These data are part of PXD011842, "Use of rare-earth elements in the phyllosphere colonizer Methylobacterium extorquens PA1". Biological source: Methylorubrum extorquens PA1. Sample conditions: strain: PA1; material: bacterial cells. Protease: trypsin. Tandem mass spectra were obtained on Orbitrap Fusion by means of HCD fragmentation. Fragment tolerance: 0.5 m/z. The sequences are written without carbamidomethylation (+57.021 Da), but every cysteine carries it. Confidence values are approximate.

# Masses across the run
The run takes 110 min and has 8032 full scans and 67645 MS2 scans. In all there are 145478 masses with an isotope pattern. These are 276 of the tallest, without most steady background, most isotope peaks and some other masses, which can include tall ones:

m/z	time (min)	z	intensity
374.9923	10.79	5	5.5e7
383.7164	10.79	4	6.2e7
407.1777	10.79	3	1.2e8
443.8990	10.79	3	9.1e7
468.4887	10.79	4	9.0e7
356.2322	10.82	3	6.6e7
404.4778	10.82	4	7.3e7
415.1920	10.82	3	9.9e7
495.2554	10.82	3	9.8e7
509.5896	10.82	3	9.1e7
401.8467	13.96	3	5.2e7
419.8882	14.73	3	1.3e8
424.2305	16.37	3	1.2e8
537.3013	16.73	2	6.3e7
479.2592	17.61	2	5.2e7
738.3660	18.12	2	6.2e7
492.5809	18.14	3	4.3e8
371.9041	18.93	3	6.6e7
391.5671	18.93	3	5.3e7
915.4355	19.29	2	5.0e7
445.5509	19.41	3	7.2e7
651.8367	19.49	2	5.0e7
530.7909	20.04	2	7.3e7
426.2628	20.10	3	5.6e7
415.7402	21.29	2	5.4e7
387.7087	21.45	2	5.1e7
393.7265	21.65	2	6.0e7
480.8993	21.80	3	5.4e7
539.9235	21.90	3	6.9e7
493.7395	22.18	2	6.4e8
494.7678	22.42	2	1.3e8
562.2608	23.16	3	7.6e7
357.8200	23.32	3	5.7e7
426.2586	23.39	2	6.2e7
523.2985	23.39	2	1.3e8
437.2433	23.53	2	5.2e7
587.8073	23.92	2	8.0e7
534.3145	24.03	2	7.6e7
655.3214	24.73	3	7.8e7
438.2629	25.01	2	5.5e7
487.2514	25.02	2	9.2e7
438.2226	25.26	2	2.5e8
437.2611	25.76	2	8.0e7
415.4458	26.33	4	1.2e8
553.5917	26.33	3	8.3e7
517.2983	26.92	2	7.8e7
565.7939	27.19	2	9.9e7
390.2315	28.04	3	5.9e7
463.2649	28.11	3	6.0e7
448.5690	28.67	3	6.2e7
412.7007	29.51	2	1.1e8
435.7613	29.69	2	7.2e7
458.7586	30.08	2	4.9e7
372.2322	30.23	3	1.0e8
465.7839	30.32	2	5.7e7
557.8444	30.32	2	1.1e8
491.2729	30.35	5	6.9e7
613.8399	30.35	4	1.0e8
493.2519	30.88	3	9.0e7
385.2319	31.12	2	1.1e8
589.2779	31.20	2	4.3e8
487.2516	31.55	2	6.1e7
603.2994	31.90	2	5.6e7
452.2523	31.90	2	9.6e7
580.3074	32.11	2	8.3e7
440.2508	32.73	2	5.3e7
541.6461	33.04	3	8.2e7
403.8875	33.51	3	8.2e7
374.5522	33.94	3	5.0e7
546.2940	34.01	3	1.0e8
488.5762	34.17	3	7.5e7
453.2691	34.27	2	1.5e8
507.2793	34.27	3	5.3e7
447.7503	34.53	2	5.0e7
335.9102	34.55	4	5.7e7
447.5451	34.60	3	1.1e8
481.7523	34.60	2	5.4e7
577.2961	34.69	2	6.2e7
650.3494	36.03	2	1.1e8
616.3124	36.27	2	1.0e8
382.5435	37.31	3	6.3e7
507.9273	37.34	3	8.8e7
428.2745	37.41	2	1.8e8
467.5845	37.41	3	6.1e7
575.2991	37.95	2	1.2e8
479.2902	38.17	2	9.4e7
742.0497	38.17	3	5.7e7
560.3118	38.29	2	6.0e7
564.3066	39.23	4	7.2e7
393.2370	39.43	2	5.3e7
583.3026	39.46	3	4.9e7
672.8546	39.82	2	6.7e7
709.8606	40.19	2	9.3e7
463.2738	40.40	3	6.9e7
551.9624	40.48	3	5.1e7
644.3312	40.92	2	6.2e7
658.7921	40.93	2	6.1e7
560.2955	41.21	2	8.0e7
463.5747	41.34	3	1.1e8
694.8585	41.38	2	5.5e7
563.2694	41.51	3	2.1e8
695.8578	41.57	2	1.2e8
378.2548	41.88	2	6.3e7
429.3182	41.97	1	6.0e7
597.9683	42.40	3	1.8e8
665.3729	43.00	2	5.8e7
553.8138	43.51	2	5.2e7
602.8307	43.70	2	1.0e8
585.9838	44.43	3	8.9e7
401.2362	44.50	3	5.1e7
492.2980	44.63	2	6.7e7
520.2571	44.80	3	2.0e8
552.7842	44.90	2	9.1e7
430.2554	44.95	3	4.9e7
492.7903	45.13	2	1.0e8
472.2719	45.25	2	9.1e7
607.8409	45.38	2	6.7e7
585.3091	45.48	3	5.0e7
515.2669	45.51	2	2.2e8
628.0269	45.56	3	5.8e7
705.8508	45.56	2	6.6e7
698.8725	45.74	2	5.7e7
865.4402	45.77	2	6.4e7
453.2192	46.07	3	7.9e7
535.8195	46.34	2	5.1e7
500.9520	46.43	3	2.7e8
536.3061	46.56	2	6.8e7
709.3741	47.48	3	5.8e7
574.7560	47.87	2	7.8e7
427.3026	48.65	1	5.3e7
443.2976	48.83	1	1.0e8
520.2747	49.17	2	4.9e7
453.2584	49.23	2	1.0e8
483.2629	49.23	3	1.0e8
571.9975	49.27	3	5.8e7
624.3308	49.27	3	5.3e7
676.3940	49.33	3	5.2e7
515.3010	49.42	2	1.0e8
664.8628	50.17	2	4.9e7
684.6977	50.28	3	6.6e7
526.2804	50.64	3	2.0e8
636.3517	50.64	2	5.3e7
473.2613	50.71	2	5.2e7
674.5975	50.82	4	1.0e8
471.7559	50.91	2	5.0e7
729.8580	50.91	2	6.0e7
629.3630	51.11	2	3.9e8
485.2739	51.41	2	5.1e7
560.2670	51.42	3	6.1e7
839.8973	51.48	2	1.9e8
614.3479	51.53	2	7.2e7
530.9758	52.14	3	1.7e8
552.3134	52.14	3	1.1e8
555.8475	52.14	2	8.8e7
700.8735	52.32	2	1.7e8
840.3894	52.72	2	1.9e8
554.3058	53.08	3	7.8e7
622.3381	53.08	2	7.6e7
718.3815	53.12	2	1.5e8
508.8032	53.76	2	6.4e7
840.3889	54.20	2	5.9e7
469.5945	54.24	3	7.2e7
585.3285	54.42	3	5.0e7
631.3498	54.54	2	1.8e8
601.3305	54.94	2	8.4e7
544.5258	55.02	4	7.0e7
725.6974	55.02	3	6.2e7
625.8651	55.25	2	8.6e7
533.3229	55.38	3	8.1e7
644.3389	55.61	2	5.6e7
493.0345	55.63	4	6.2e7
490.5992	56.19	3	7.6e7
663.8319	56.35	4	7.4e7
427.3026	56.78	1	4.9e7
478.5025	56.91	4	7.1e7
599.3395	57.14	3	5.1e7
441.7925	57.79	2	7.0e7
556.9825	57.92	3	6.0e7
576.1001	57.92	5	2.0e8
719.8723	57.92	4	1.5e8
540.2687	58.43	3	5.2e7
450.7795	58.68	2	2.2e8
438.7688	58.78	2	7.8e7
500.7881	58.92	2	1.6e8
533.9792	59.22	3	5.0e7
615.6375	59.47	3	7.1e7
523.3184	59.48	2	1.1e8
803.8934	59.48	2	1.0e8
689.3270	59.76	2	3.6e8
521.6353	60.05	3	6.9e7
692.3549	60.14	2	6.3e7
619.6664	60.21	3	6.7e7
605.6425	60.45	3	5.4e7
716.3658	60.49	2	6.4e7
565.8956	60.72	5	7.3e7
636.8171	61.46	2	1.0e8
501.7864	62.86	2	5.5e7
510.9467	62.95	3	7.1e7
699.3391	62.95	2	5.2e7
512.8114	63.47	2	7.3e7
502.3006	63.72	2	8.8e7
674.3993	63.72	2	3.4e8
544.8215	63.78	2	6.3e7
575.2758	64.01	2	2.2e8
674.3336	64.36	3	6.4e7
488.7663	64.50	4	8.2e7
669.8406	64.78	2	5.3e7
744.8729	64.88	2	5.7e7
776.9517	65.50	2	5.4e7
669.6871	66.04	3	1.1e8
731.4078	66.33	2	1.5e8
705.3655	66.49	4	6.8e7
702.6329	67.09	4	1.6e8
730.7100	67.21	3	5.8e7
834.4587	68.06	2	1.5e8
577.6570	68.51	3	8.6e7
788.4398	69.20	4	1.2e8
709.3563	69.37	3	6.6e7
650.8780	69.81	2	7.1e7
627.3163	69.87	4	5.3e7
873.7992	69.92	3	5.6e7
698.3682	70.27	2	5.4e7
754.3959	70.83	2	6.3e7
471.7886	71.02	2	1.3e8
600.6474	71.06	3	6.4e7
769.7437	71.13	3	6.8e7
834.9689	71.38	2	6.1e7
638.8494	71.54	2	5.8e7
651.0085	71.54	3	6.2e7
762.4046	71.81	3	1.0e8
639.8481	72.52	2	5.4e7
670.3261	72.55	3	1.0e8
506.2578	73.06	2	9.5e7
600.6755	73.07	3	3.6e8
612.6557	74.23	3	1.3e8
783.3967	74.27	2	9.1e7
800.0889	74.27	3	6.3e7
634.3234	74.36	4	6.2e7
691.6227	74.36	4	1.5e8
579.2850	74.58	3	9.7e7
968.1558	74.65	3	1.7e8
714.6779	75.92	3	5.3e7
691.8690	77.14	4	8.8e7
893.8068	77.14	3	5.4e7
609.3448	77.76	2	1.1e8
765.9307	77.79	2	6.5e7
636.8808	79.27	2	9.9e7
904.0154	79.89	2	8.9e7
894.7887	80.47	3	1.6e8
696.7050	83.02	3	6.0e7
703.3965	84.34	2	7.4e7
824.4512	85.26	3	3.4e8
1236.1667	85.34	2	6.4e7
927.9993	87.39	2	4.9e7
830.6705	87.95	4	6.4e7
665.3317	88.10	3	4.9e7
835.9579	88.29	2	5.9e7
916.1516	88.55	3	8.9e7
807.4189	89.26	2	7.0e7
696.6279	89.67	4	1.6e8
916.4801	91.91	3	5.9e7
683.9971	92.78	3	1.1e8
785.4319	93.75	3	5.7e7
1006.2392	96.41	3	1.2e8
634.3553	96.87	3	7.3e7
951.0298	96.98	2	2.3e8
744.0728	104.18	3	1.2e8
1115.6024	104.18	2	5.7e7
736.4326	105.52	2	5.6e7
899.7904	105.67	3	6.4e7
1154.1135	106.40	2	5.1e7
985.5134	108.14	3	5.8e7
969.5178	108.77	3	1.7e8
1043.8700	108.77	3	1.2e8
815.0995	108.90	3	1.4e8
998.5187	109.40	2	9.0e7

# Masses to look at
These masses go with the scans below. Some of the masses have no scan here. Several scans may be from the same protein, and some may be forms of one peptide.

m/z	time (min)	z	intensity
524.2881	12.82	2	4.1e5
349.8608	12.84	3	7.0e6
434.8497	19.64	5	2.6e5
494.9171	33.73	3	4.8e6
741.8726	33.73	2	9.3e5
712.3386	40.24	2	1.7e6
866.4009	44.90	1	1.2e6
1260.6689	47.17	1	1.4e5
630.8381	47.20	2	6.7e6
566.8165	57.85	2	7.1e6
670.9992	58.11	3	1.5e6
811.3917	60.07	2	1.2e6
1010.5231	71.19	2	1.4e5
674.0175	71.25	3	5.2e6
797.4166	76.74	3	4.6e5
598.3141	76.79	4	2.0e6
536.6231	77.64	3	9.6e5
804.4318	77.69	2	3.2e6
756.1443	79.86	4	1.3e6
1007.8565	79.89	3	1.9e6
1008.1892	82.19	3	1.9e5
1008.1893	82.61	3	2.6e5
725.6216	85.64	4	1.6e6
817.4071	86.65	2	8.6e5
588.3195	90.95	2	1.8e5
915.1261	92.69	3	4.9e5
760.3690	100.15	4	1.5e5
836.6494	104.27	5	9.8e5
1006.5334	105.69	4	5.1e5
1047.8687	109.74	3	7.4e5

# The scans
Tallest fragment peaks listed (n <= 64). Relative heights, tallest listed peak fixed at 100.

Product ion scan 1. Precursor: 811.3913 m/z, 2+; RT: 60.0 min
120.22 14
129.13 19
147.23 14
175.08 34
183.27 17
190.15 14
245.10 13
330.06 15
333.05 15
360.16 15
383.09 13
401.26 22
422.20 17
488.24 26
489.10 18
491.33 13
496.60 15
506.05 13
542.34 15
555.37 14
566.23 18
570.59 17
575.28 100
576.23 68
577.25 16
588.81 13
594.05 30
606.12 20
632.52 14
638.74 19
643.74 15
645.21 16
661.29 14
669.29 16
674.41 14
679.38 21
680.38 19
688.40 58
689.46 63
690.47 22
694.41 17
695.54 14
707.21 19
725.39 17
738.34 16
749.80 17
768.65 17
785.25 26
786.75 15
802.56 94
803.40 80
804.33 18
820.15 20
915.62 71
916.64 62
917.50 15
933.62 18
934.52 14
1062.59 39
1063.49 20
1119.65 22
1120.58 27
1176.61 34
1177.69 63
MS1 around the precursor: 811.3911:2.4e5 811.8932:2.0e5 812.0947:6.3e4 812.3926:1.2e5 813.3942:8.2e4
Putative peptide: LN(deam)GCGGFINISQNAR
Confidence: 0.90
Marked peaks: 175.08 -> y(1) +R, 360.16 -> y(3) +NA, 488.24 -> y(4) +Q, 575.28 -> y(5) +S, 688.40 -> y(6) +I, 915.62 -> y(8) +IN, 1062.59 -> y(9) +F, 1119.65 -> y(10) +G, 1176.61 -> y(11) +G, 588.81 -> y(11)++, 707.21 -> b(7), 120.22 -> F immonium, 1063.49 -> y(9) M+1

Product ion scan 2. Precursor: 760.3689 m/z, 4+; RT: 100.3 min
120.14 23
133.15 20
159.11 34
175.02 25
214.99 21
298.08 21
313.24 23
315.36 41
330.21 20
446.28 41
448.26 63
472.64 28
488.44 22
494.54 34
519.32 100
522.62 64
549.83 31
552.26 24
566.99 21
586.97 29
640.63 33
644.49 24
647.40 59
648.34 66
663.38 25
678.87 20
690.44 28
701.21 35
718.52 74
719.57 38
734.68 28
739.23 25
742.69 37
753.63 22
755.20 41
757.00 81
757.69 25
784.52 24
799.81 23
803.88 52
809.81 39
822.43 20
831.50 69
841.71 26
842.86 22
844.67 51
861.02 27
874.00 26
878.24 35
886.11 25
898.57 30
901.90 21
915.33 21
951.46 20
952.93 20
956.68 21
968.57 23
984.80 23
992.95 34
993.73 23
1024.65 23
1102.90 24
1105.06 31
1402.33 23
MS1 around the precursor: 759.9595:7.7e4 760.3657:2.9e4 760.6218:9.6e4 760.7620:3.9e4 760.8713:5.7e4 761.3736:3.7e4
Putative peptide: ATSADPSGNLSFEKEALTLDCLAQAMAAR
Confidence: 0.90
Marked peaks: 175.02 -> y(1) +R, 159.11 -> y(3)++ +AA, 448.26 -> y(4) +M, 519.32 -> y(5) +A, 647.40 -> y(6) +Q, 718.52 -> y(7) +A, 831.50 -> y(8) +L, 446.28 -> b(5), 1024.65 -> b(20)++, 313.24 -> b(4)-H2O, 120.14 -> F immonium, 719.57 -> y(7) M+1

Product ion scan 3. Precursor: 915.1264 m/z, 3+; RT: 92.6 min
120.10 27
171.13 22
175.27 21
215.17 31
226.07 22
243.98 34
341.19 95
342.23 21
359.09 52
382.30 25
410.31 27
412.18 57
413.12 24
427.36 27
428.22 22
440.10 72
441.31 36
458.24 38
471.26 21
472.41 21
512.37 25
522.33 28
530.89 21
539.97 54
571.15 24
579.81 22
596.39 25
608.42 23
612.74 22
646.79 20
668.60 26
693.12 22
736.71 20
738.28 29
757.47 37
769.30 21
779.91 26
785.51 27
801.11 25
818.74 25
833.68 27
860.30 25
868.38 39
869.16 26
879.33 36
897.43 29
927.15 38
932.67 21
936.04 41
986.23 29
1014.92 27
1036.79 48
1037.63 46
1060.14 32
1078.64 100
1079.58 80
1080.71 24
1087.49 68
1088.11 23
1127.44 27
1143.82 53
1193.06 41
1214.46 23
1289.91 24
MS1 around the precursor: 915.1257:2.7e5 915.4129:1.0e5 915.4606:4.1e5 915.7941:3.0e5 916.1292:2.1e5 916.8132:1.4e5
Putative peptide: ENDVLTTTGFVQSCIPEALHAALEK
Confidence: 0.90
Marked peaks: 668.60 -> y(6), 596.39 -> y(11)++, 986.23 -> y(18)++, 1036.79 -> y(19)++ +T, 1087.49 -> y(20)++ +T, 1143.82 -> y(21)++ +L, 1193.06 -> y(22)++ +V, 243.98 -> b(2) +EN, 359.09 -> b(3) +D, 458.24 -> b(4) +V, 571.15 -> b(5) +L, 226.07 -> b(2)-H2O, 341.19 -> b(3)-H2O, 539.97 -> y(10)++ or b(10)++, 833.68 -> y(15)++ or b(15)++, 1078.64 -> y(10) or b(10), 120.10 -> F immonium

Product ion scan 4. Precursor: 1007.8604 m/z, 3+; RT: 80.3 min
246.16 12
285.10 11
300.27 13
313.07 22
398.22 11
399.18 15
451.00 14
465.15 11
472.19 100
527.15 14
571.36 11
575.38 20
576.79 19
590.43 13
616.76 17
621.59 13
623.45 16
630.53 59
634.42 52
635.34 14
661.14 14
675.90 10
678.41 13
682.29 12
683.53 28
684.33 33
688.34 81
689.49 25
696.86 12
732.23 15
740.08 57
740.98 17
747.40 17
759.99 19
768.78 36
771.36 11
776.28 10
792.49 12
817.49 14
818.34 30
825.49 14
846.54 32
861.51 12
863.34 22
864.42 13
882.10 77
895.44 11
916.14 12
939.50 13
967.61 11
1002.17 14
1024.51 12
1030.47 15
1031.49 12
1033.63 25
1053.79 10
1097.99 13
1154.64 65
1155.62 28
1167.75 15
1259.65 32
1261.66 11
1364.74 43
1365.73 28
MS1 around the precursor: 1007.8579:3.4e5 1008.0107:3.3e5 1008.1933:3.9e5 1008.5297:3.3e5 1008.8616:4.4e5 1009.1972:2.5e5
Putative peptide: RAAFELPPNGVVNLGVGAPEGISSVANEEK
Confidence: 0.99
Marked peaks: 590.43 -> y(5), 776.28 -> y(7) +SV, 863.34 -> y(8) +S, 1033.63 -> y(10) +GI, 1259.65 -> y(12) +PE, 630.53 -> y(12)++, 575.38 -> b(5), 688.34 -> b(6) +L, 576.79 -> b(11)++, 683.53 -> b(13)++ +VN, 740.08 -> b(14)++ +L, 768.78 -> b(15)++ +G, 818.34 -> b(16)++ +V, 846.54 -> b(17)++ +G, 882.10 -> b(18)++ +A, 1364.74 -> b(28)-H2O++, 1002.17 -> prec-H2O+++, 864.42 -> y(8) M+1

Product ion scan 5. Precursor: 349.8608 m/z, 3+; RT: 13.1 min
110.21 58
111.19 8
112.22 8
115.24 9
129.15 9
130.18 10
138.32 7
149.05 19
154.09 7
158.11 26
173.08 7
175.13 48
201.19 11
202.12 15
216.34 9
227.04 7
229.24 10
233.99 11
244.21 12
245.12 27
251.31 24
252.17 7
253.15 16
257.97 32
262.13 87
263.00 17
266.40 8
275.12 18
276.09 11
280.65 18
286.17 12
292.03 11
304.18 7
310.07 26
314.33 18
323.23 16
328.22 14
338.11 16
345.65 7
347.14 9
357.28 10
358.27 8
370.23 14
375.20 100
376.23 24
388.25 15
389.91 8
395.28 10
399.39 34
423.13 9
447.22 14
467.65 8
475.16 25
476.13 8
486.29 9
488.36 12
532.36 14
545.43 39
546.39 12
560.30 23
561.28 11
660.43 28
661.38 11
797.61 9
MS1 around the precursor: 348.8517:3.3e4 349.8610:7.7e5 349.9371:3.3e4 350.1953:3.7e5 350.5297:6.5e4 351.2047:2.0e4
Putative peptide: LHHDGLLSR
Confidence: 0.99
Marked peaks: 175.13 -> y(1) +R, 262.13 -> y(2) +S, 375.20 -> y(3) +L, 488.36 -> y(4) +L, 545.43 -> y(5) +G, 660.43 -> y(6) +D, 399.39 -> y(7)++ +H, 388.25 -> b(3) +LHH, 560.30 -> b(5) +DG, 280.65 -> b(5)++, 158.11 -> y(1)-NH3, 244.21 -> y(2)-H2O, 357.28 -> y(3)-H2O, 370.23 -> b(3)-H2O, 328.22 -> b(6)-H2O++, 245.12 -> y(2)-NH3 or y(4)++, 110.21 -> H immonium, 376.23 -> y(3) M+1, 546.39 -> y(5) M+1, 561.28 -> b(5) M+1, 661.38 -> y(6) M+1

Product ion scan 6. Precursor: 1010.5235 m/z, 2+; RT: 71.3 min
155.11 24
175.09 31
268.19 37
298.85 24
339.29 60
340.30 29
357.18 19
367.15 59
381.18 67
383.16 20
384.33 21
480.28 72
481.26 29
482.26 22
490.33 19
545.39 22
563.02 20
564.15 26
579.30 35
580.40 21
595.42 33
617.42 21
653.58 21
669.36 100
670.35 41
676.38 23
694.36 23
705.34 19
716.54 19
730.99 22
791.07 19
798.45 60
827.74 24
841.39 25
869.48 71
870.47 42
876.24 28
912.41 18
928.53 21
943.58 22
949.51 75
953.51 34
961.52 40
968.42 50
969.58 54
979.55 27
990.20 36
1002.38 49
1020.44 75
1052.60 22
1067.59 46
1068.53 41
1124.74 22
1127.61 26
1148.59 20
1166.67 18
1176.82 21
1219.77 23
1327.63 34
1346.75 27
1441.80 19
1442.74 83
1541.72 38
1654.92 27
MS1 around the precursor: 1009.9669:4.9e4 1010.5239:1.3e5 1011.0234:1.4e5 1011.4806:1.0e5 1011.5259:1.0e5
Putative peptide: VPGILVDCVVVAEPEMHR
Confidence: 0.99
Marked peaks: 175.09 -> y(1) +R, 669.36 -> y(5), 798.45 -> y(6) +E, 869.48 -> y(7) +A, 968.42 -> y(8) +V, 1067.59 -> y(9) +V, 1166.67 -> y(10) +V, 1441.80 -> y(12) +DC, 827.74 -> y(14)++ +LV, 912.41 -> y(16)++ +GI, 367.15 -> b(4), 480.28 -> b(5) +L, 579.30 -> b(6) +V, 694.36 -> b(7) +D, 953.51 -> b(9) +CV, 1052.60 -> b(10) +V, 1148.59 -> y(10)-H2O, 676.38 -> b(7)-H2O, 1002.38 -> prec-NH3++, 481.26 -> b(5) M+1, 670.35 -> y(5) M+1, 870.47 -> y(7) M+1

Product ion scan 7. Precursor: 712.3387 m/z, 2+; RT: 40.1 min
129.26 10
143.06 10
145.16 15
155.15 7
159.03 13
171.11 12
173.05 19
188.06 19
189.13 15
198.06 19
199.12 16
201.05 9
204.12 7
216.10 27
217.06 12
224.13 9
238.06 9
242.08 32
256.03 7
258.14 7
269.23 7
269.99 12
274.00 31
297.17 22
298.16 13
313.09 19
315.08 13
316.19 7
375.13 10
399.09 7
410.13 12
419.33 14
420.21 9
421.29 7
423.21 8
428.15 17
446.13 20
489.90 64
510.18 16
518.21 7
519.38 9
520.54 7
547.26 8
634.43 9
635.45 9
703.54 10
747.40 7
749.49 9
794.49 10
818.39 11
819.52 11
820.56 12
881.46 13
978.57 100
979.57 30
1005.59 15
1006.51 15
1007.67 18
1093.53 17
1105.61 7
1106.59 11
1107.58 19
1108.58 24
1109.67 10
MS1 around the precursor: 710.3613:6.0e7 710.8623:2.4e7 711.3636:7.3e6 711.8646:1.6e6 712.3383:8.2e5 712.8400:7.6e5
Putative peptide: ATSADPSGNLSFEK
Confidence: 0.99
Marked peaks: 423.21 -> y(3) +FEK, 510.18 -> y(4) +S, 794.49 -> y(7) +GNL, 881.46 -> y(8) +S, 978.57 -> y(9) +P, 489.90 -> y(9)++, 1093.53 -> y(10) +D, 547.26 -> y(10)++, 173.05 -> b(2) +AT, 446.13 -> b(5) +SAD, 258.14 -> y(2)-H2O, 155.15 -> b(2)-H2O, 242.08 -> b(3)-H2O, 313.09 -> b(4)-H2O, 428.15 -> b(5)-H2O, 145.16 -> a(2), 703.54 -> prec-H2O++, 979.57 -> y(9) M+1

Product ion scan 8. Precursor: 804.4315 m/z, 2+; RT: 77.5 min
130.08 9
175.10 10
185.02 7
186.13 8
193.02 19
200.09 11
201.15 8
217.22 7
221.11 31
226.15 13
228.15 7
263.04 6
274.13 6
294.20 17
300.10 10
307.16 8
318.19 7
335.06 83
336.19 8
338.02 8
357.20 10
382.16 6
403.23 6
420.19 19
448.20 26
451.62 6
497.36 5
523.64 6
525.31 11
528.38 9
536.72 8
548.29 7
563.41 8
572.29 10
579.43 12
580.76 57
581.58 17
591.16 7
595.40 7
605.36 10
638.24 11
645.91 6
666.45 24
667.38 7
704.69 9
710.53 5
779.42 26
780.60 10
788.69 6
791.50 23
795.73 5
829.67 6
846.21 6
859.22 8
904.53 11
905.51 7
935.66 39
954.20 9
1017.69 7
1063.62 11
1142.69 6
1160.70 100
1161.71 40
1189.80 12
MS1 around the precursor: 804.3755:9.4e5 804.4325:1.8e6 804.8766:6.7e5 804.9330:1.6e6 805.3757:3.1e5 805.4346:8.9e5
Putative peptide: GYNLPQGVISQLYR
Confidence: 0.99
Marked peaks: 175.10 -> y(1) +R, 579.43 -> y(4) +QLY, 666.45 -> y(5) +S, 779.42 -> y(6) +I, 935.66 -> y(8) +GV, 1063.62 -> y(9) +Q, 1160.70 -> y(10) +P, 580.76 -> y(10)++, 221.11 -> b(2) +GY, 335.06 -> b(3) +N, 448.20 -> b(4) +L, 1142.69 -> y(10)-H2O, 318.19 -> b(3)-NH3, 528.38 -> b(5)-NH3, 193.02 -> a(2), 307.16 -> a(3), 420.19 -> a(4), 667.38 -> y(5) M+1, 780.60 -> y(6) M+1, 1161.71 -> y(10) M+1

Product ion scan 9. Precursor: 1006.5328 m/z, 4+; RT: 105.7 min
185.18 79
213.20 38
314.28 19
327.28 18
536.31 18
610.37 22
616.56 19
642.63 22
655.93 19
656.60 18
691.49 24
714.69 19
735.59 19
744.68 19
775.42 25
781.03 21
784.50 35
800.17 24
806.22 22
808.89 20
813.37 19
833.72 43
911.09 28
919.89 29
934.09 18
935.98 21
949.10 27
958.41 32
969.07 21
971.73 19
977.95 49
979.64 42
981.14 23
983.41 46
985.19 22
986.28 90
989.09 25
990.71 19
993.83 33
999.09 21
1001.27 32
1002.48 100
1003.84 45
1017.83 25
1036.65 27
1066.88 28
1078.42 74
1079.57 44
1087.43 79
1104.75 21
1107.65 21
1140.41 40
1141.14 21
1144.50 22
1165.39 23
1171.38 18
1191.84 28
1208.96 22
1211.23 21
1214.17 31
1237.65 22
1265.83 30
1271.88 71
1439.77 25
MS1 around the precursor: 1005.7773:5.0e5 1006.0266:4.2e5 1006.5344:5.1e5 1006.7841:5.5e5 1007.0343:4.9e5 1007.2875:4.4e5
Against scan 3, the neutral mass is about 1279.74 Da heavier. The peaks in common include that scan's y(18)++, y(19)++ and y(20)++.
Putative peptide: VITAEEAIALIRENDVLTTTGFVQSCIPEALHAALEK
Confidence: 0.80
Marked peaks: 1078.42 -> y(10), 1191.84 -> y(11) +I, 833.72 -> y(15)++, 986.28 -> y(18)++ +TGF, 1036.65 -> y(19)++ +T, 691.49 -> y(19)+++, 1087.43 -> y(20)++ +T, 1237.65 -> y(34)+++, 213.20 -> b(2) +VI, 314.28 -> b(3) +T, 185.18 -> a(2), 1079.57 -> y(10) M+1

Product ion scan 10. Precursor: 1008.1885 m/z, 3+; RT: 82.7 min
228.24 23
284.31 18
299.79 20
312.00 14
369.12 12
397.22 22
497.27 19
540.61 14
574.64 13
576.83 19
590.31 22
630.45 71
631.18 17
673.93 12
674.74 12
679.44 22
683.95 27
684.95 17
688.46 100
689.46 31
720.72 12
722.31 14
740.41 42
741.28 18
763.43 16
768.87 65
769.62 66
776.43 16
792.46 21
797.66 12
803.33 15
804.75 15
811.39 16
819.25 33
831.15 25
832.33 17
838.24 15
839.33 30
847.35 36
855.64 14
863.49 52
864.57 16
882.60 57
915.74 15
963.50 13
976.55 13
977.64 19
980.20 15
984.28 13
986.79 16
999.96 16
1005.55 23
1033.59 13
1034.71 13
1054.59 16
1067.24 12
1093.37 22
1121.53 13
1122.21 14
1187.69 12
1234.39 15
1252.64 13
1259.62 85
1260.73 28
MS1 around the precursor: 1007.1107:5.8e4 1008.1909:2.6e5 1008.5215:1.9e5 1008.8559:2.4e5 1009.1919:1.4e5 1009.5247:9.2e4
Relative to scan 4, this peptide measures about 0.98 Da heavier. The peaks in common include that scan's b(14)++, b(15)++, y(5), y(7), y(8), y(10), y(12) and y(12)++.
Putative peptide: RAAFELPPN(deam)GVVNLGVGAPEGISSVANEEK
Confidence: 0.80
Marked peaks: 590.31 -> y(5), 689.46 -> y(6) +V, 776.43 -> y(7) +S, 863.49 -> y(8) +S, 976.55 -> y(9) +I, 1033.59 -> y(10) +G, 1259.62 -> y(12) +PE, 630.45 -> y(12)++, 228.24 -> b(2) +RA, 688.46 -> b(6), 1054.59 -> b(10), 683.95 -> b(13)++ +VVN, 740.41 -> b(14)++ +L, 768.87 -> b(15)++ +G, 847.35 -> b(17)++ +VG, 838.24 -> b(17)-H2O++, 986.79 -> b(20)-H2O++, 882.60 -> b(8) or b(18)++, 1252.64 -> b(26)++ or b(12), 1260.73 -> y(12) M+1

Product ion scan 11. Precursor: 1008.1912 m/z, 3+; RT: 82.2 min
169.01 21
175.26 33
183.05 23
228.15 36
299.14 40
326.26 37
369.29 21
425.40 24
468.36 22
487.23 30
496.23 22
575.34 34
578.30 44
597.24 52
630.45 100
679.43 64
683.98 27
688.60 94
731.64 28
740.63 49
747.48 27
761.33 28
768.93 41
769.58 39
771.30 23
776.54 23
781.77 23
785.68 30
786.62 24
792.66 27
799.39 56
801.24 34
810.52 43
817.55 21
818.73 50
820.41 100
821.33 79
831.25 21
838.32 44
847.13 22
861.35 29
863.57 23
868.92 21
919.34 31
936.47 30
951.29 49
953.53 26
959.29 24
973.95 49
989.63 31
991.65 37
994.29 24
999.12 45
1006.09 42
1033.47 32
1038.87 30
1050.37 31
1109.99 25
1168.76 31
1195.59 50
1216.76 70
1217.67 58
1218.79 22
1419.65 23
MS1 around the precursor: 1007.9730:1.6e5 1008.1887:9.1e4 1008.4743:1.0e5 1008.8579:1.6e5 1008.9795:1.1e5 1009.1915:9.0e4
Against scan 4, the neutral mass is about 0.99 Da heavier. Shared peaks include that scan's b(5), b(13)++, b(15)++, b(16)++, y(7), y(8), y(10) and y(12)++.
Putative peptide: RAAFELPPN(deam)GVVNLGVGAPEGISSVANEEK
Confidence: 0.70
Other candidates: RAAFELPPNGVVN(deam)LGVGAPEGISSVANEEK, probability 0.25
Marked peaks, assuming the first: 776.54 -> y(7), 863.57 -> y(8) +S, 1033.47 -> y(10) +GI, 630.45 -> y(12)++ +PE, 228.15 -> b(2) +RA, 299.14 -> b(3) +A, 575.34 -> b(5) +FE, 683.98 -> b(13)++, 740.63 -> b(14)++ +L, 768.93 -> b(15)++ +G, 818.73 -> b(16)++ +V, 847.13 -> b(17)++ +G

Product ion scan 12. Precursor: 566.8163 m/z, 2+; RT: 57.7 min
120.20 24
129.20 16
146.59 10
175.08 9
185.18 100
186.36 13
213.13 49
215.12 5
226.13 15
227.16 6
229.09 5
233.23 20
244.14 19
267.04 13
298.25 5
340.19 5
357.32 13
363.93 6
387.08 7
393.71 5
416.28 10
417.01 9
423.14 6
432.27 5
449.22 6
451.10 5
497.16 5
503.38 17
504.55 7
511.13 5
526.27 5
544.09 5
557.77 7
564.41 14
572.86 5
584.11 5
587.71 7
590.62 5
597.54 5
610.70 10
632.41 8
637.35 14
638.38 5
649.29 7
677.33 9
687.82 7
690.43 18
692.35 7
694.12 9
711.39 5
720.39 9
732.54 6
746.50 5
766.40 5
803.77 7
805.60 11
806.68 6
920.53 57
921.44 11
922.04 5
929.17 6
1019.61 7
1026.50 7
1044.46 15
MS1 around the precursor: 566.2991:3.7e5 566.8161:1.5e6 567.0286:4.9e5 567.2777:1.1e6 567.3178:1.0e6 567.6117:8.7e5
Putative peptide: IVDDGYLLPK
Confidence: 0.99
Marked peaks: 244.14 -> y(2) +PK, 357.32 -> y(3) +L, 690.43 -> y(6) +GYL, 805.60 -> y(7) +D, 920.53 -> y(8) +D, 1019.61 -> y(9) +V, 213.13 -> b(2) +IV, 129.20 -> y(1)-H2O, 226.13 -> y(2)-H2O, 340.19 -> y(3)-NH3, 185.18 -> a(2), 806.68 -> y(7) M+1, 921.44 -> y(8) M+1

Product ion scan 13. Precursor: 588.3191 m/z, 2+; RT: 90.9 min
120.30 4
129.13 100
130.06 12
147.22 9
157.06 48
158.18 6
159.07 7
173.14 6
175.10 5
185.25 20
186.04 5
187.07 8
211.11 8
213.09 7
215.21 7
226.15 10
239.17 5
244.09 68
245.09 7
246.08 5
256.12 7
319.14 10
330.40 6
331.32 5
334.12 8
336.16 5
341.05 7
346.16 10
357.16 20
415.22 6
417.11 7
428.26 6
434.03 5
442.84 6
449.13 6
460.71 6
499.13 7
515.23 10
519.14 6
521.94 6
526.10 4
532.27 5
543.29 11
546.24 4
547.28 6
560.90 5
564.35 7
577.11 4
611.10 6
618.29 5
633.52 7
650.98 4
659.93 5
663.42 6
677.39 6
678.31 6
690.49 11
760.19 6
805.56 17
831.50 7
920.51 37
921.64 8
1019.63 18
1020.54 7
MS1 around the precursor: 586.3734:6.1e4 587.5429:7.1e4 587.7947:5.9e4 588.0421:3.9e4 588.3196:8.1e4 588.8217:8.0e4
Relative to scan 12, this peptide measures about 43.01 Da heavier. Recurring here: that scan's y(2), y(3), y(6), y(7), y(8) and y(9). Shifted by that mass: that scan's b(2) to 256.12.
Putative peptide: (carb)-IVDDGYLLPK
Confidence: 0.85
Marked peaks: 147.22 -> y(1) +K, 244.09 -> y(2) +P, 357.16 -> y(3) +L, 633.52 -> y(5) +YL, 690.49 -> y(6) +G, 346.16 -> y(6)++, 805.56 -> y(7) +D, 920.51 -> y(8) +D, 1019.63 -> y(9) +V, 157.06 -> b(1) +(carb)-I, 256.12 -> b(2) +V, 543.29 -> b(5) +DDG, 226.15 -> y(2)-H2O, 129.13 -> a(1), 515.23 -> a(5), 921.64 -> y(8) M+1, 1020.54 -> y(9) M+1

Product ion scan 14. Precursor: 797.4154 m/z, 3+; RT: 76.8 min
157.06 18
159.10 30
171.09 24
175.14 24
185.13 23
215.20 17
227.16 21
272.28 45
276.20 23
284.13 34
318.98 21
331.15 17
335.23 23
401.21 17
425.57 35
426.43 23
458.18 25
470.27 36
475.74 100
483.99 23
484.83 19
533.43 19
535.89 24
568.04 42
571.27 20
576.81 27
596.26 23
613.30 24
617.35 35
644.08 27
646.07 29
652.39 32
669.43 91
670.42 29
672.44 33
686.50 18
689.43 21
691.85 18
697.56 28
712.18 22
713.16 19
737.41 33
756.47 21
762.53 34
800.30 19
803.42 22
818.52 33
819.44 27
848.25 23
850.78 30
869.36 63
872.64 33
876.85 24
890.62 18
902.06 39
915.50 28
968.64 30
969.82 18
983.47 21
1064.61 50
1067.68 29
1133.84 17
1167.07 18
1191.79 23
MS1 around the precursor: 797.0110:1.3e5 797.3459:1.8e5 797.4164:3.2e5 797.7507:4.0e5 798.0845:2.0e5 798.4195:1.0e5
Compared with scan 6, this peptide measures about 370.19 Da heavier. Recurring here: that scan's y(1), y(5), y(7), y(8) and y(9). Shifted by that mass: scan 6's b(4) to 737.41 (b(7) here), b(5) to 850.78 (b(8) here), b(7) to 1064.61 (b(10) here).
Putative peptide: DVRVPGILVDCVVVAEPEMHR
Confidence: 0.99
Marked peaks: 175.14 -> y(1) +R, 669.43 -> y(5), 335.23 -> y(5)++, 869.36 -> y(7) +AE, 968.64 -> y(8) +V, 1067.68 -> y(9) +V, 215.20 -> b(2) +DV, 470.27 -> b(4) +RV, 284.13 -> b(5)++ +P, 737.41 -> b(7) +GI, 850.78 -> b(8) +L, 1064.61 -> b(10) +VD, 613.30 -> b(11)++ +C, 712.18 -> b(13)++ +VV, 670.42 -> y(5) M+1, 969.82 -> y(8) M+1

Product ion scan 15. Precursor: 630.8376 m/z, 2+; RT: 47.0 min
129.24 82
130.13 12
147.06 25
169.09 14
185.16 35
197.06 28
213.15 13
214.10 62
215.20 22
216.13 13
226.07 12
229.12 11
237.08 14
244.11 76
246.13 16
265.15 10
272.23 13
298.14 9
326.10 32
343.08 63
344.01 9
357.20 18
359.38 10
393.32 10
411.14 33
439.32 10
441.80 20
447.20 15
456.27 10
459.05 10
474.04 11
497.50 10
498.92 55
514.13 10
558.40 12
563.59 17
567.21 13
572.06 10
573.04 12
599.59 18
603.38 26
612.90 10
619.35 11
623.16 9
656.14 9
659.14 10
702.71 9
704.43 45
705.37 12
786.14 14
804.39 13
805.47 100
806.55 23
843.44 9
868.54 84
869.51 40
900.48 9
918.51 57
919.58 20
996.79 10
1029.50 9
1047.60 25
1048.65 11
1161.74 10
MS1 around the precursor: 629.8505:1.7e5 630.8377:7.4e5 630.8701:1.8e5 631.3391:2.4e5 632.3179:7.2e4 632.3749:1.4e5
Putative peptide: VNELTTEDIVK
Confidence: 0.99
Marked peaks: 147.06 -> y(1) +K, 246.13 -> y(2) +V, 359.38 -> y(3) +I, 603.38 -> y(5) +ED, 704.43 -> y(6) +T, 805.47 -> y(7) +T, 918.51 -> y(8) +L, 1047.60 -> y(9) +E, 1161.74 -> y(10) +N, 214.10 -> b(2) +VN, 343.08 -> b(3) +E, 456.27 -> b(4) +L, 229.12 -> y(2)-NH3, 900.48 -> y(8)-H2O, 1029.50 -> y(9)-H2O, 197.06 -> b(2)-NH3, 326.10 -> b(3)-NH3, 705.37 -> y(6) M+1, 806.55 -> y(7) M+1, 919.58 -> y(8) M+1, 1048.65 -> y(9) M+1

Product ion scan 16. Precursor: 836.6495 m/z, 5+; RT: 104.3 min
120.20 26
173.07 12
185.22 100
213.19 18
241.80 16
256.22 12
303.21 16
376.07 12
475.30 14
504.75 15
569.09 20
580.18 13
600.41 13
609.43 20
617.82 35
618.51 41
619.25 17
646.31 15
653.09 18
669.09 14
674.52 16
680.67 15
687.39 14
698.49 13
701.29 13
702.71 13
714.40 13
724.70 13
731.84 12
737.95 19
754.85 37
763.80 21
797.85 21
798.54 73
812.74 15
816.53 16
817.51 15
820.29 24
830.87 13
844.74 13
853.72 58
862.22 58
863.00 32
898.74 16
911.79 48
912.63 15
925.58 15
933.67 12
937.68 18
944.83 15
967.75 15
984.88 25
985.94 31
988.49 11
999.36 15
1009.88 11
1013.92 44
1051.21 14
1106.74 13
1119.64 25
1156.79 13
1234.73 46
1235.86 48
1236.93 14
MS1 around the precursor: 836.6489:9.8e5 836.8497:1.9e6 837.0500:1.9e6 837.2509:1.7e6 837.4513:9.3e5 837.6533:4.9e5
Putative peptide: VITAEEAIALIRENDVLTTTGFVQSCIPEALHAALEKR
Confidence: 0.90
Marked peaks: 303.21 -> y(2) +KR, 687.39 -> y(6), 937.68 -> y(8) +LH, 1234.73 -> y(11) +PEA, 617.82 -> y(11)++, 674.52 -> y(12)++ +I, 754.85 -> y(13)++ +C, 862.22 -> y(15)++ +QS, 911.79 -> y(16)++ +V, 213.19 -> b(2) +VI, 714.40 -> b(7), 820.29 -> b(15)++, 1119.64 -> y(10)-H2O, 185.22 -> a(2), 120.20 -> F immonium

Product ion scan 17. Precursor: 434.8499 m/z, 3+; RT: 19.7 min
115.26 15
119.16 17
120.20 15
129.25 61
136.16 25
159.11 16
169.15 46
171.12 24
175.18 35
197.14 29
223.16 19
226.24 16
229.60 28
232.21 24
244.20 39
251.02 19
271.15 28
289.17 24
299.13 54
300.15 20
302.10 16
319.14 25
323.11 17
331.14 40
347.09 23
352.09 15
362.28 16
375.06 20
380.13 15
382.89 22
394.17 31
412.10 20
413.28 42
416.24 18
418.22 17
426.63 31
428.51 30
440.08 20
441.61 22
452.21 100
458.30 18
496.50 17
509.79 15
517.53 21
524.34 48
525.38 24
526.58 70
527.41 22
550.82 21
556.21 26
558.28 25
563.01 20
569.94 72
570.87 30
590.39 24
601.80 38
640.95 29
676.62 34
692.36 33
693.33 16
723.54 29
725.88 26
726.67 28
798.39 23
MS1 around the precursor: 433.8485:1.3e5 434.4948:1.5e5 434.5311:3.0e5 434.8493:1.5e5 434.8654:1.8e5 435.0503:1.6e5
Putative peptide: no peptide assigned

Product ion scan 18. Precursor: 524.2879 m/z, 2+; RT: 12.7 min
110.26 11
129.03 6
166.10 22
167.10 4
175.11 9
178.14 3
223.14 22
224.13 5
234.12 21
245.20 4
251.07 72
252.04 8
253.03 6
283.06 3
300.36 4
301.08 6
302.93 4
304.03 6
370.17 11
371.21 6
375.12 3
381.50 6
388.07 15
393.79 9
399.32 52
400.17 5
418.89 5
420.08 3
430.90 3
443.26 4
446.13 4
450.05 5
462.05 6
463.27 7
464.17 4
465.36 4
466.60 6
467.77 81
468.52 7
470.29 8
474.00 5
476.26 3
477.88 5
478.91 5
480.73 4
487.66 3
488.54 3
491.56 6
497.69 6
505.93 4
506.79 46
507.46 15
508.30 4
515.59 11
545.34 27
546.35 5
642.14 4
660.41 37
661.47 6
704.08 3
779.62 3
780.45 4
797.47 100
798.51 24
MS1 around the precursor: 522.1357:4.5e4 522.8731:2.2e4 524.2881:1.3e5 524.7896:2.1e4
The same neutral mass as scan 5, at another charge and at about the same time. Shared peaks include that scan's b(3), y(1), y(5), y(6) and y(7)++.
Putative peptide: LHHDGLLSR
Confidence: 0.99
Marked peaks: 175.11 -> y(1) +R, 545.34 -> y(5), 660.41 -> y(6) +D, 797.47 -> y(7) +H, 399.32 -> y(7)++, 467.77 -> y(8)++ +H, 251.07 -> b(2) +LH, 388.07 -> b(3) +H, 393.79 -> b(7)++, 470.29 -> y(4)-H2O, 780.45 -> y(7)-NH3, 234.12 -> b(2)-NH3, 370.17 -> b(3)-H2O, 223.14 -> a(2), 515.59 -> prec-H2O++, 110.26 -> H immonium, 546.35 -> y(5) M+1, 661.47 -> y(6) M+1, 798.51 -> y(7) M+1

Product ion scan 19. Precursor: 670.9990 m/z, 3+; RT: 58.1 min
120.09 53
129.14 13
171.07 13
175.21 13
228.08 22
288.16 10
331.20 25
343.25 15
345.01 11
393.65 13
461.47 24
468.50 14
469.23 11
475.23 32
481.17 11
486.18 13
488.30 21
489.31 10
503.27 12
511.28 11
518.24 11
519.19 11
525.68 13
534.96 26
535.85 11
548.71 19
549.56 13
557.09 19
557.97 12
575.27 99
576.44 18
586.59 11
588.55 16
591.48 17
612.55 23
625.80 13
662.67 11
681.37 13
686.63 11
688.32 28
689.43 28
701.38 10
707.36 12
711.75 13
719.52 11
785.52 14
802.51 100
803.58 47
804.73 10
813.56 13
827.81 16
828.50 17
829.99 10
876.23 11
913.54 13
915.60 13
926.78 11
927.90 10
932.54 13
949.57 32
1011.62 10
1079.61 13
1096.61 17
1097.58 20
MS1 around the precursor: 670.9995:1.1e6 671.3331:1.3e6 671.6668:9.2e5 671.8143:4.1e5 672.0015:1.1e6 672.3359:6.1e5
Relative to scan 1, the neutral mass is about 389.21 Da heavier. Shared peaks include scan 1's y(1), y(4), y(5), y(6) and y(8). Shifted by that mass: scan 1's b(7) to 1096.61 (b(11) here).
Putative peptide: FGGKLN(deam)GCGGFINISQNAR
Confidence: 0.90
Marked peaks: 175.21 -> y(1) +R, 488.30 -> y(4) +QNA, 575.27 -> y(5) +S, 688.32 -> y(6) +I, 802.51 -> y(7) +N, 915.60 -> y(8) +I, 932.54 -> y(18)++, 503.27 -> b(5), 949.57 -> b(10), 475.23 -> b(10)++, 1096.61 -> b(11) +F, 548.71 -> b(11)++, 662.67 -> b(13)++ +IN, 343.25 -> y(3)-NH3, 120.09 -> F immonium, 576.44 -> y(5) M+1, 803.58 -> y(7) M+1

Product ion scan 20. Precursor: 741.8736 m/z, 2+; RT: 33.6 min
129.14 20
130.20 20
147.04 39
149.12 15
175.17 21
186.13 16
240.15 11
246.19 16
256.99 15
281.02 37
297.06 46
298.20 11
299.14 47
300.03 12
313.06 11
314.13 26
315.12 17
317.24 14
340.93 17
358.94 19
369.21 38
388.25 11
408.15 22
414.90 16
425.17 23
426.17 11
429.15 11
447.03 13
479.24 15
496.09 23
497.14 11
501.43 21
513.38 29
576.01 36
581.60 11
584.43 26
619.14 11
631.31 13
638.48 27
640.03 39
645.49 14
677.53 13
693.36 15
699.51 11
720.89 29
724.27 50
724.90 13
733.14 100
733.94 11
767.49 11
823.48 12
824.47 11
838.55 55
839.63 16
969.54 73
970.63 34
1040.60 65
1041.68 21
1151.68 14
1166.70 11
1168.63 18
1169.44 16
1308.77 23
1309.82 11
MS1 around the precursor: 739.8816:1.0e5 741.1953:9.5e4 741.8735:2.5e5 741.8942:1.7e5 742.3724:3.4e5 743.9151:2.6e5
Putative peptide: EGQQAMAEHLAAVK
Confidence: 0.99
Marked peaks: 147.04 -> y(1) +K, 246.19 -> y(2) +V, 317.24 -> y(3) +A, 388.25 -> y(4) +A, 501.43 -> y(5) +L, 638.48 -> y(6) +H, 767.49 -> y(7) +E, 838.55 -> y(8) +A, 969.54 -> y(9) +M, 1040.60 -> y(10) +A, 1168.63 -> y(11) +Q, 677.53 -> y(13)++ +GQ, 1166.70 -> b(11), 129.14 -> y(1)-H2O, 1151.68 -> y(11)-NH3, 576.01 -> y(11)-H2O++, 640.03 -> y(12)-H2O++, 425.17 -> b(4)-H2O, 733.14 -> prec-H2O++, 839.63 -> y(8) M+1, 970.63 -> y(9) M+1, 1041.68 -> y(10) M+1, 1169.44 -> y(11) M+1

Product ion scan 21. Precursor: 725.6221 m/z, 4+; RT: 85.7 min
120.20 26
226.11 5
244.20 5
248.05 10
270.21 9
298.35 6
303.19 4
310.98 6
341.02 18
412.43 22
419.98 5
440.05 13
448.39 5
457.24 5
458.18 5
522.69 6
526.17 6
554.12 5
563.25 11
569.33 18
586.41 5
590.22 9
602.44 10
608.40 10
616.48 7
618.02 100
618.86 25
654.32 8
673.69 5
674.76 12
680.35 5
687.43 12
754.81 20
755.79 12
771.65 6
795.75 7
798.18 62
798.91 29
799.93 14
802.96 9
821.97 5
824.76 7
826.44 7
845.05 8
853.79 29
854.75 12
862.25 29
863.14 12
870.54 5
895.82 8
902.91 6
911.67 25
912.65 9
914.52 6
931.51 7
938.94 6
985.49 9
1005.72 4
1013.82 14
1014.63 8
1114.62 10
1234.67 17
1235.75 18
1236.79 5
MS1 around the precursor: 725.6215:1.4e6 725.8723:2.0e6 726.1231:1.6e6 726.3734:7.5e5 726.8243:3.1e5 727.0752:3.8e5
Compared with scan 3, the neutral mass is about 156.10 Da heavier. The peaks in common include that scan's b(2) and b(4). Shifted by that mass, divided by the ion's charge: that scan's y(19)++ to 1114.62 (y(20)++ here).
Putative peptide: ENDVLTTTGFVQSCIPEALHAALEKR
Confidence: 0.99
Marked peaks: 303.19 -> y(2) +KR, 616.48 -> y(5) +ALE, 687.43 -> y(6) +A, 618.02 -> y(11)++, 754.81 -> y(13)++ +CI, 798.18 -> y(14)++ +S, 862.25 -> y(15)++ +Q, 911.67 -> y(16)++ +V, 985.49 -> y(17)++ +F, 1013.82 -> y(18)++ +G, 1114.62 -> y(20)++ +TT, 244.20 -> b(2) +EN, 458.18 -> b(4) +DV, 931.51 -> b(9), 226.11 -> b(2)-H2O, 341.02 -> b(3)-H2O, 440.05 -> b(4)-H2O, 654.32 -> b(6)-H2O, 914.52 -> b(9)-NH3, 569.33 -> y(10)++ or y(15)-H2O+++, 1234.67 -> y(11) or b(23)++, 120.20 -> F immonium

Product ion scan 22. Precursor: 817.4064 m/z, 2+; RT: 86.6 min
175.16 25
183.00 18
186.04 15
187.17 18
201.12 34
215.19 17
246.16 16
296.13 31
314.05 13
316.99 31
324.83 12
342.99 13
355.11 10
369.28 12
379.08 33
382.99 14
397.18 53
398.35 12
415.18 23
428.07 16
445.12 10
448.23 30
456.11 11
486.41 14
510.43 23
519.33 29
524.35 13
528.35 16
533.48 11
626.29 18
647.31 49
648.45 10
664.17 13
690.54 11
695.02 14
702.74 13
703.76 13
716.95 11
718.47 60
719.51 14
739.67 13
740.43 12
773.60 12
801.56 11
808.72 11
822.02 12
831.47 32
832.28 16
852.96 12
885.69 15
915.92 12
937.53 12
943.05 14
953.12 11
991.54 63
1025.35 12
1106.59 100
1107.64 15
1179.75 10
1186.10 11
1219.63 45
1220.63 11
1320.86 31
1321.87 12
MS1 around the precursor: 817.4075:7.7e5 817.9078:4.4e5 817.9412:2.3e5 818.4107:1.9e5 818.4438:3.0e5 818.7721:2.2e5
Relative to scan 2, the neutral mass is about 1404.65 Da lighter. The peaks in common include scan 2's y(1), y(4), y(5), y(6), y(7) and y(8).
Putative peptide: EALTLDCLAQAMAAR
Confidence: 0.99
Marked peaks: 175.16 -> y(1) +R, 246.16 -> y(2) +A, 448.23 -> y(4) +MA, 519.33 -> y(5) +A, 647.31 -> y(6) +Q, 718.47 -> y(7) +A, 831.47 -> y(8) +L, 991.54 -> y(9) +C, 1106.59 -> y(10) +D, 1219.63 -> y(11) +L, 1320.86 -> y(12) +T, 201.12 -> b(2) +EA, 314.05 -> b(3) +L, 415.18 -> b(4) +T, 528.35 -> b(5) +L, 296.13 -> b(3)-H2O, 397.18 -> b(4)-H2O, 808.72 -> prec-H2O++, 398.35 -> b(4)-H2O M+1, 648.45 -> y(6) M+1, 719.51 -> y(7) M+1, 832.28 -> y(8) M+1, 1107.64 -> y(10) M+1, 1220.63 -> y(11) M+1, 1321.87 -> y(12) M+1

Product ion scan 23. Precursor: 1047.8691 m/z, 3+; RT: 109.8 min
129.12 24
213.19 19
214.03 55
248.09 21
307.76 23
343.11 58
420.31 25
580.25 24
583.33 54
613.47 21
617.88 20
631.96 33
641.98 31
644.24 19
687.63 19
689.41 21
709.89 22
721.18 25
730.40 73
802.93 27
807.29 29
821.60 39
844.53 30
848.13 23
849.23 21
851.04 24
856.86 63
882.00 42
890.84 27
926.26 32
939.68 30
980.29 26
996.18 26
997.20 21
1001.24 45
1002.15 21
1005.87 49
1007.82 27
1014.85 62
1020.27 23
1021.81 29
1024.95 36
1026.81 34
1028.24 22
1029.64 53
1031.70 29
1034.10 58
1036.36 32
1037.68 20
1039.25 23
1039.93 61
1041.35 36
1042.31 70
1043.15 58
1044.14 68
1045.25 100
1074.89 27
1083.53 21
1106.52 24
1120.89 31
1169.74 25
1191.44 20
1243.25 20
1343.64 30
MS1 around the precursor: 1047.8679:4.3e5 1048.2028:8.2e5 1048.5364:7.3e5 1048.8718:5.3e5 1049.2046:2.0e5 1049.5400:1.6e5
Putative peptide: VNELTTEDIVKLVEVDGEEWLFYTATK
Confidence: 0.99
Marked peaks: 248.09 -> y(2) +TK, 420.31 -> y(4) +TA, 583.33 -> y(5) +Y, 730.40 -> y(6) +F, 1029.64 -> y(8) +WL, 644.24 -> y(10)++ +EE, 844.53 -> y(14)++, 1014.85 -> y(17)++ +KLV, 709.89 -> y(18)+++ +V, 1120.89 -> y(19)++ +I, 1343.64 -> y(23)++, 214.03 -> b(2) +VN, 343.11 -> b(3) +E, 129.12 -> y(1)-H2O, 1042.31 -> prec-H2O+++

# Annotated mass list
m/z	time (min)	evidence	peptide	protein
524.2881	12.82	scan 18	LHHDGLLSR	Acyl CoA:acetate/3-ketoacid CoA transferase (A0A1P8QV87)
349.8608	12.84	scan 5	LHHDGLLSR	Acyl CoA:acetate/3-ketoacid CoA transferase (A0A1P8QV87)
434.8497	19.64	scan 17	unknown	-
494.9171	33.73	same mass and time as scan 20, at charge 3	EGQQAMAEHLAAVK	Uncharacterized protein (A0A1S1P2M0)
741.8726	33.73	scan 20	EGQQAMAEHLAAVK	Uncharacterized protein (A0A1S1P2M0)
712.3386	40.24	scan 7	ATSADPSGNLSFEK	Acyl CoA:acetate/3-ketoacid CoA transferase (A0A1P8QV87)
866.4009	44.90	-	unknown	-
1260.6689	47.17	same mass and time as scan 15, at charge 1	VNELTTEDIVK	Acyl CoA:acetate/3-ketoacid CoA transferase (A0A1P8QV87)
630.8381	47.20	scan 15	VNELTTEDIVK	Acyl CoA:acetate/3-ketoacid CoA transferase (A0A1P8QV87)
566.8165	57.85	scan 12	IVDDGYLLPK	Acyl CoA:acetate/3-ketoacid CoA transferase (A0A1P8QV87)
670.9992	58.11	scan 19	FGGKLN(deam)GCGGFINISQNAR	Acyl CoA:acetate/3-ketoacid CoA transferase (A0A1P8QV87)
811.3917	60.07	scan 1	LN(deam)GCGGFINISQNAR	Acyl CoA:acetate/3-ketoacid CoA transferase (A0A1P8QV87)
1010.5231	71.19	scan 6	VPGILVDCVVVAEPEMHR	Acyl CoA:acetate/3-ketoacid CoA transferase (A0A1P8QV87)
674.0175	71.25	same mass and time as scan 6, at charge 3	VPGILVDCVVVAEPEMHR	Acyl CoA:acetate/3-ketoacid CoA transferase (A0A1P8QV87)
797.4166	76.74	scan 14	DVRVPGILVDCVVVAEPEMHR	Acyl CoA:acetate/3-ketoacid CoA transferase (A0A1P8QV87)
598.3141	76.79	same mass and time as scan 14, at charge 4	DVRVPGILVDCVVVAEPEMHR	Acyl CoA:acetate/3-ketoacid CoA transferase (A0A1P8QV87)
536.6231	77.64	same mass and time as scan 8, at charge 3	GYNLPQGVISQLYR	Acyl CoA:acetate/3-ketoacid CoA transferase (A0A1P8QV87)
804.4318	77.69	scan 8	GYNLPQGVISQLYR	Acyl CoA:acetate/3-ketoacid CoA transferase (A0A1P8QV87)
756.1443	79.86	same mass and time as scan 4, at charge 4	RAAFELPPNGVVNLGVGAPEGISSVANEEK	Acyl CoA:acetate/3-ketoacid CoA transferase (A0A1P8QV87)
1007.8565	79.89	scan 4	RAAFELPPNGVVNLGVGAPEGISSVANEEK	Acyl CoA:acetate/3-ketoacid CoA transferase (A0A1P8QV87)
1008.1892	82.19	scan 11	RAAFELPPN(deam)GVVNLGVGAPEGISSVANEEK (site uncertain)	Acyl CoA:acetate/3-ketoacid CoA transferase (A0A1P8QV87)
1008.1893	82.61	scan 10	RAAFELPPN(deam)GVVNLGVGAPEGISSVANEEK (uncertain)	Acyl CoA:acetate/3-ketoacid CoA transferase (A0A1P8QV87), if the peptide is right
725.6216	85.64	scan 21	ENDVLTTTGFVQSCIPEALHAALEKR	Acyl CoA:acetate/3-ketoacid CoA transferase (A0A1P8QV87)
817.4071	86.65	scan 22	EALTLDCLAQAMAAR	Acyl CoA:acetate/3-ketoacid CoA transferase (A0A1P8QV87)
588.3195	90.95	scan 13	(carb)-IVDDGYLLPK	Acyl CoA:acetate/3-ketoacid CoA transferase (A0A1P8QV87)
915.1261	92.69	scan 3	ENDVLTTTGFVQSCIPEALHAALEK	Acyl CoA:acetate/3-ketoacid CoA transferase (A0A1P8QV87)
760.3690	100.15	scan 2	ATSADPSGNLSFEKEALTLDCLAQAMAAR	Acyl CoA:acetate/3-ketoacid CoA transferase (A0A1P8QV87)
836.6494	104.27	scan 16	VITAEEAIALIRENDVLTTTGFVQSCIPEALHAALEKR	Acyl CoA:acetate/3-ketoacid CoA transferase (A0A1P8QV87)
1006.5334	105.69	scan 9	VITAEEAIALIRENDVLTTTGFVQSCIPEALHAALEK (uncertain)	Acyl CoA:acetate/3-ketoacid CoA transferase (A0A1P8QV87), if the peptide is right
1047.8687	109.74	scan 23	VNELTTEDIVKLVEVDGEEWLFYTATK	Acyl CoA:acetate/3-ketoacid CoA transferase (A0A1P8QV87)

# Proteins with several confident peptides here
- Scans 1, 2, 3, 4, 5, 6, 7, 8, 11, 12, 13, 14, 15, 16, 18, 19, 21, 22 and 23: 16 peptides of Acyl CoA:acetate/3-ketoacid CoA transferase (KEC54_11815, A0A1P8QV87, Methylorubrum extorquens). These scans cover residues 6-43, 72-80, 103-116, 144-170, 178-206, 219-249, 285-314 and 383-401 of its 660 residues. Scans 9 and 10 may belong here too.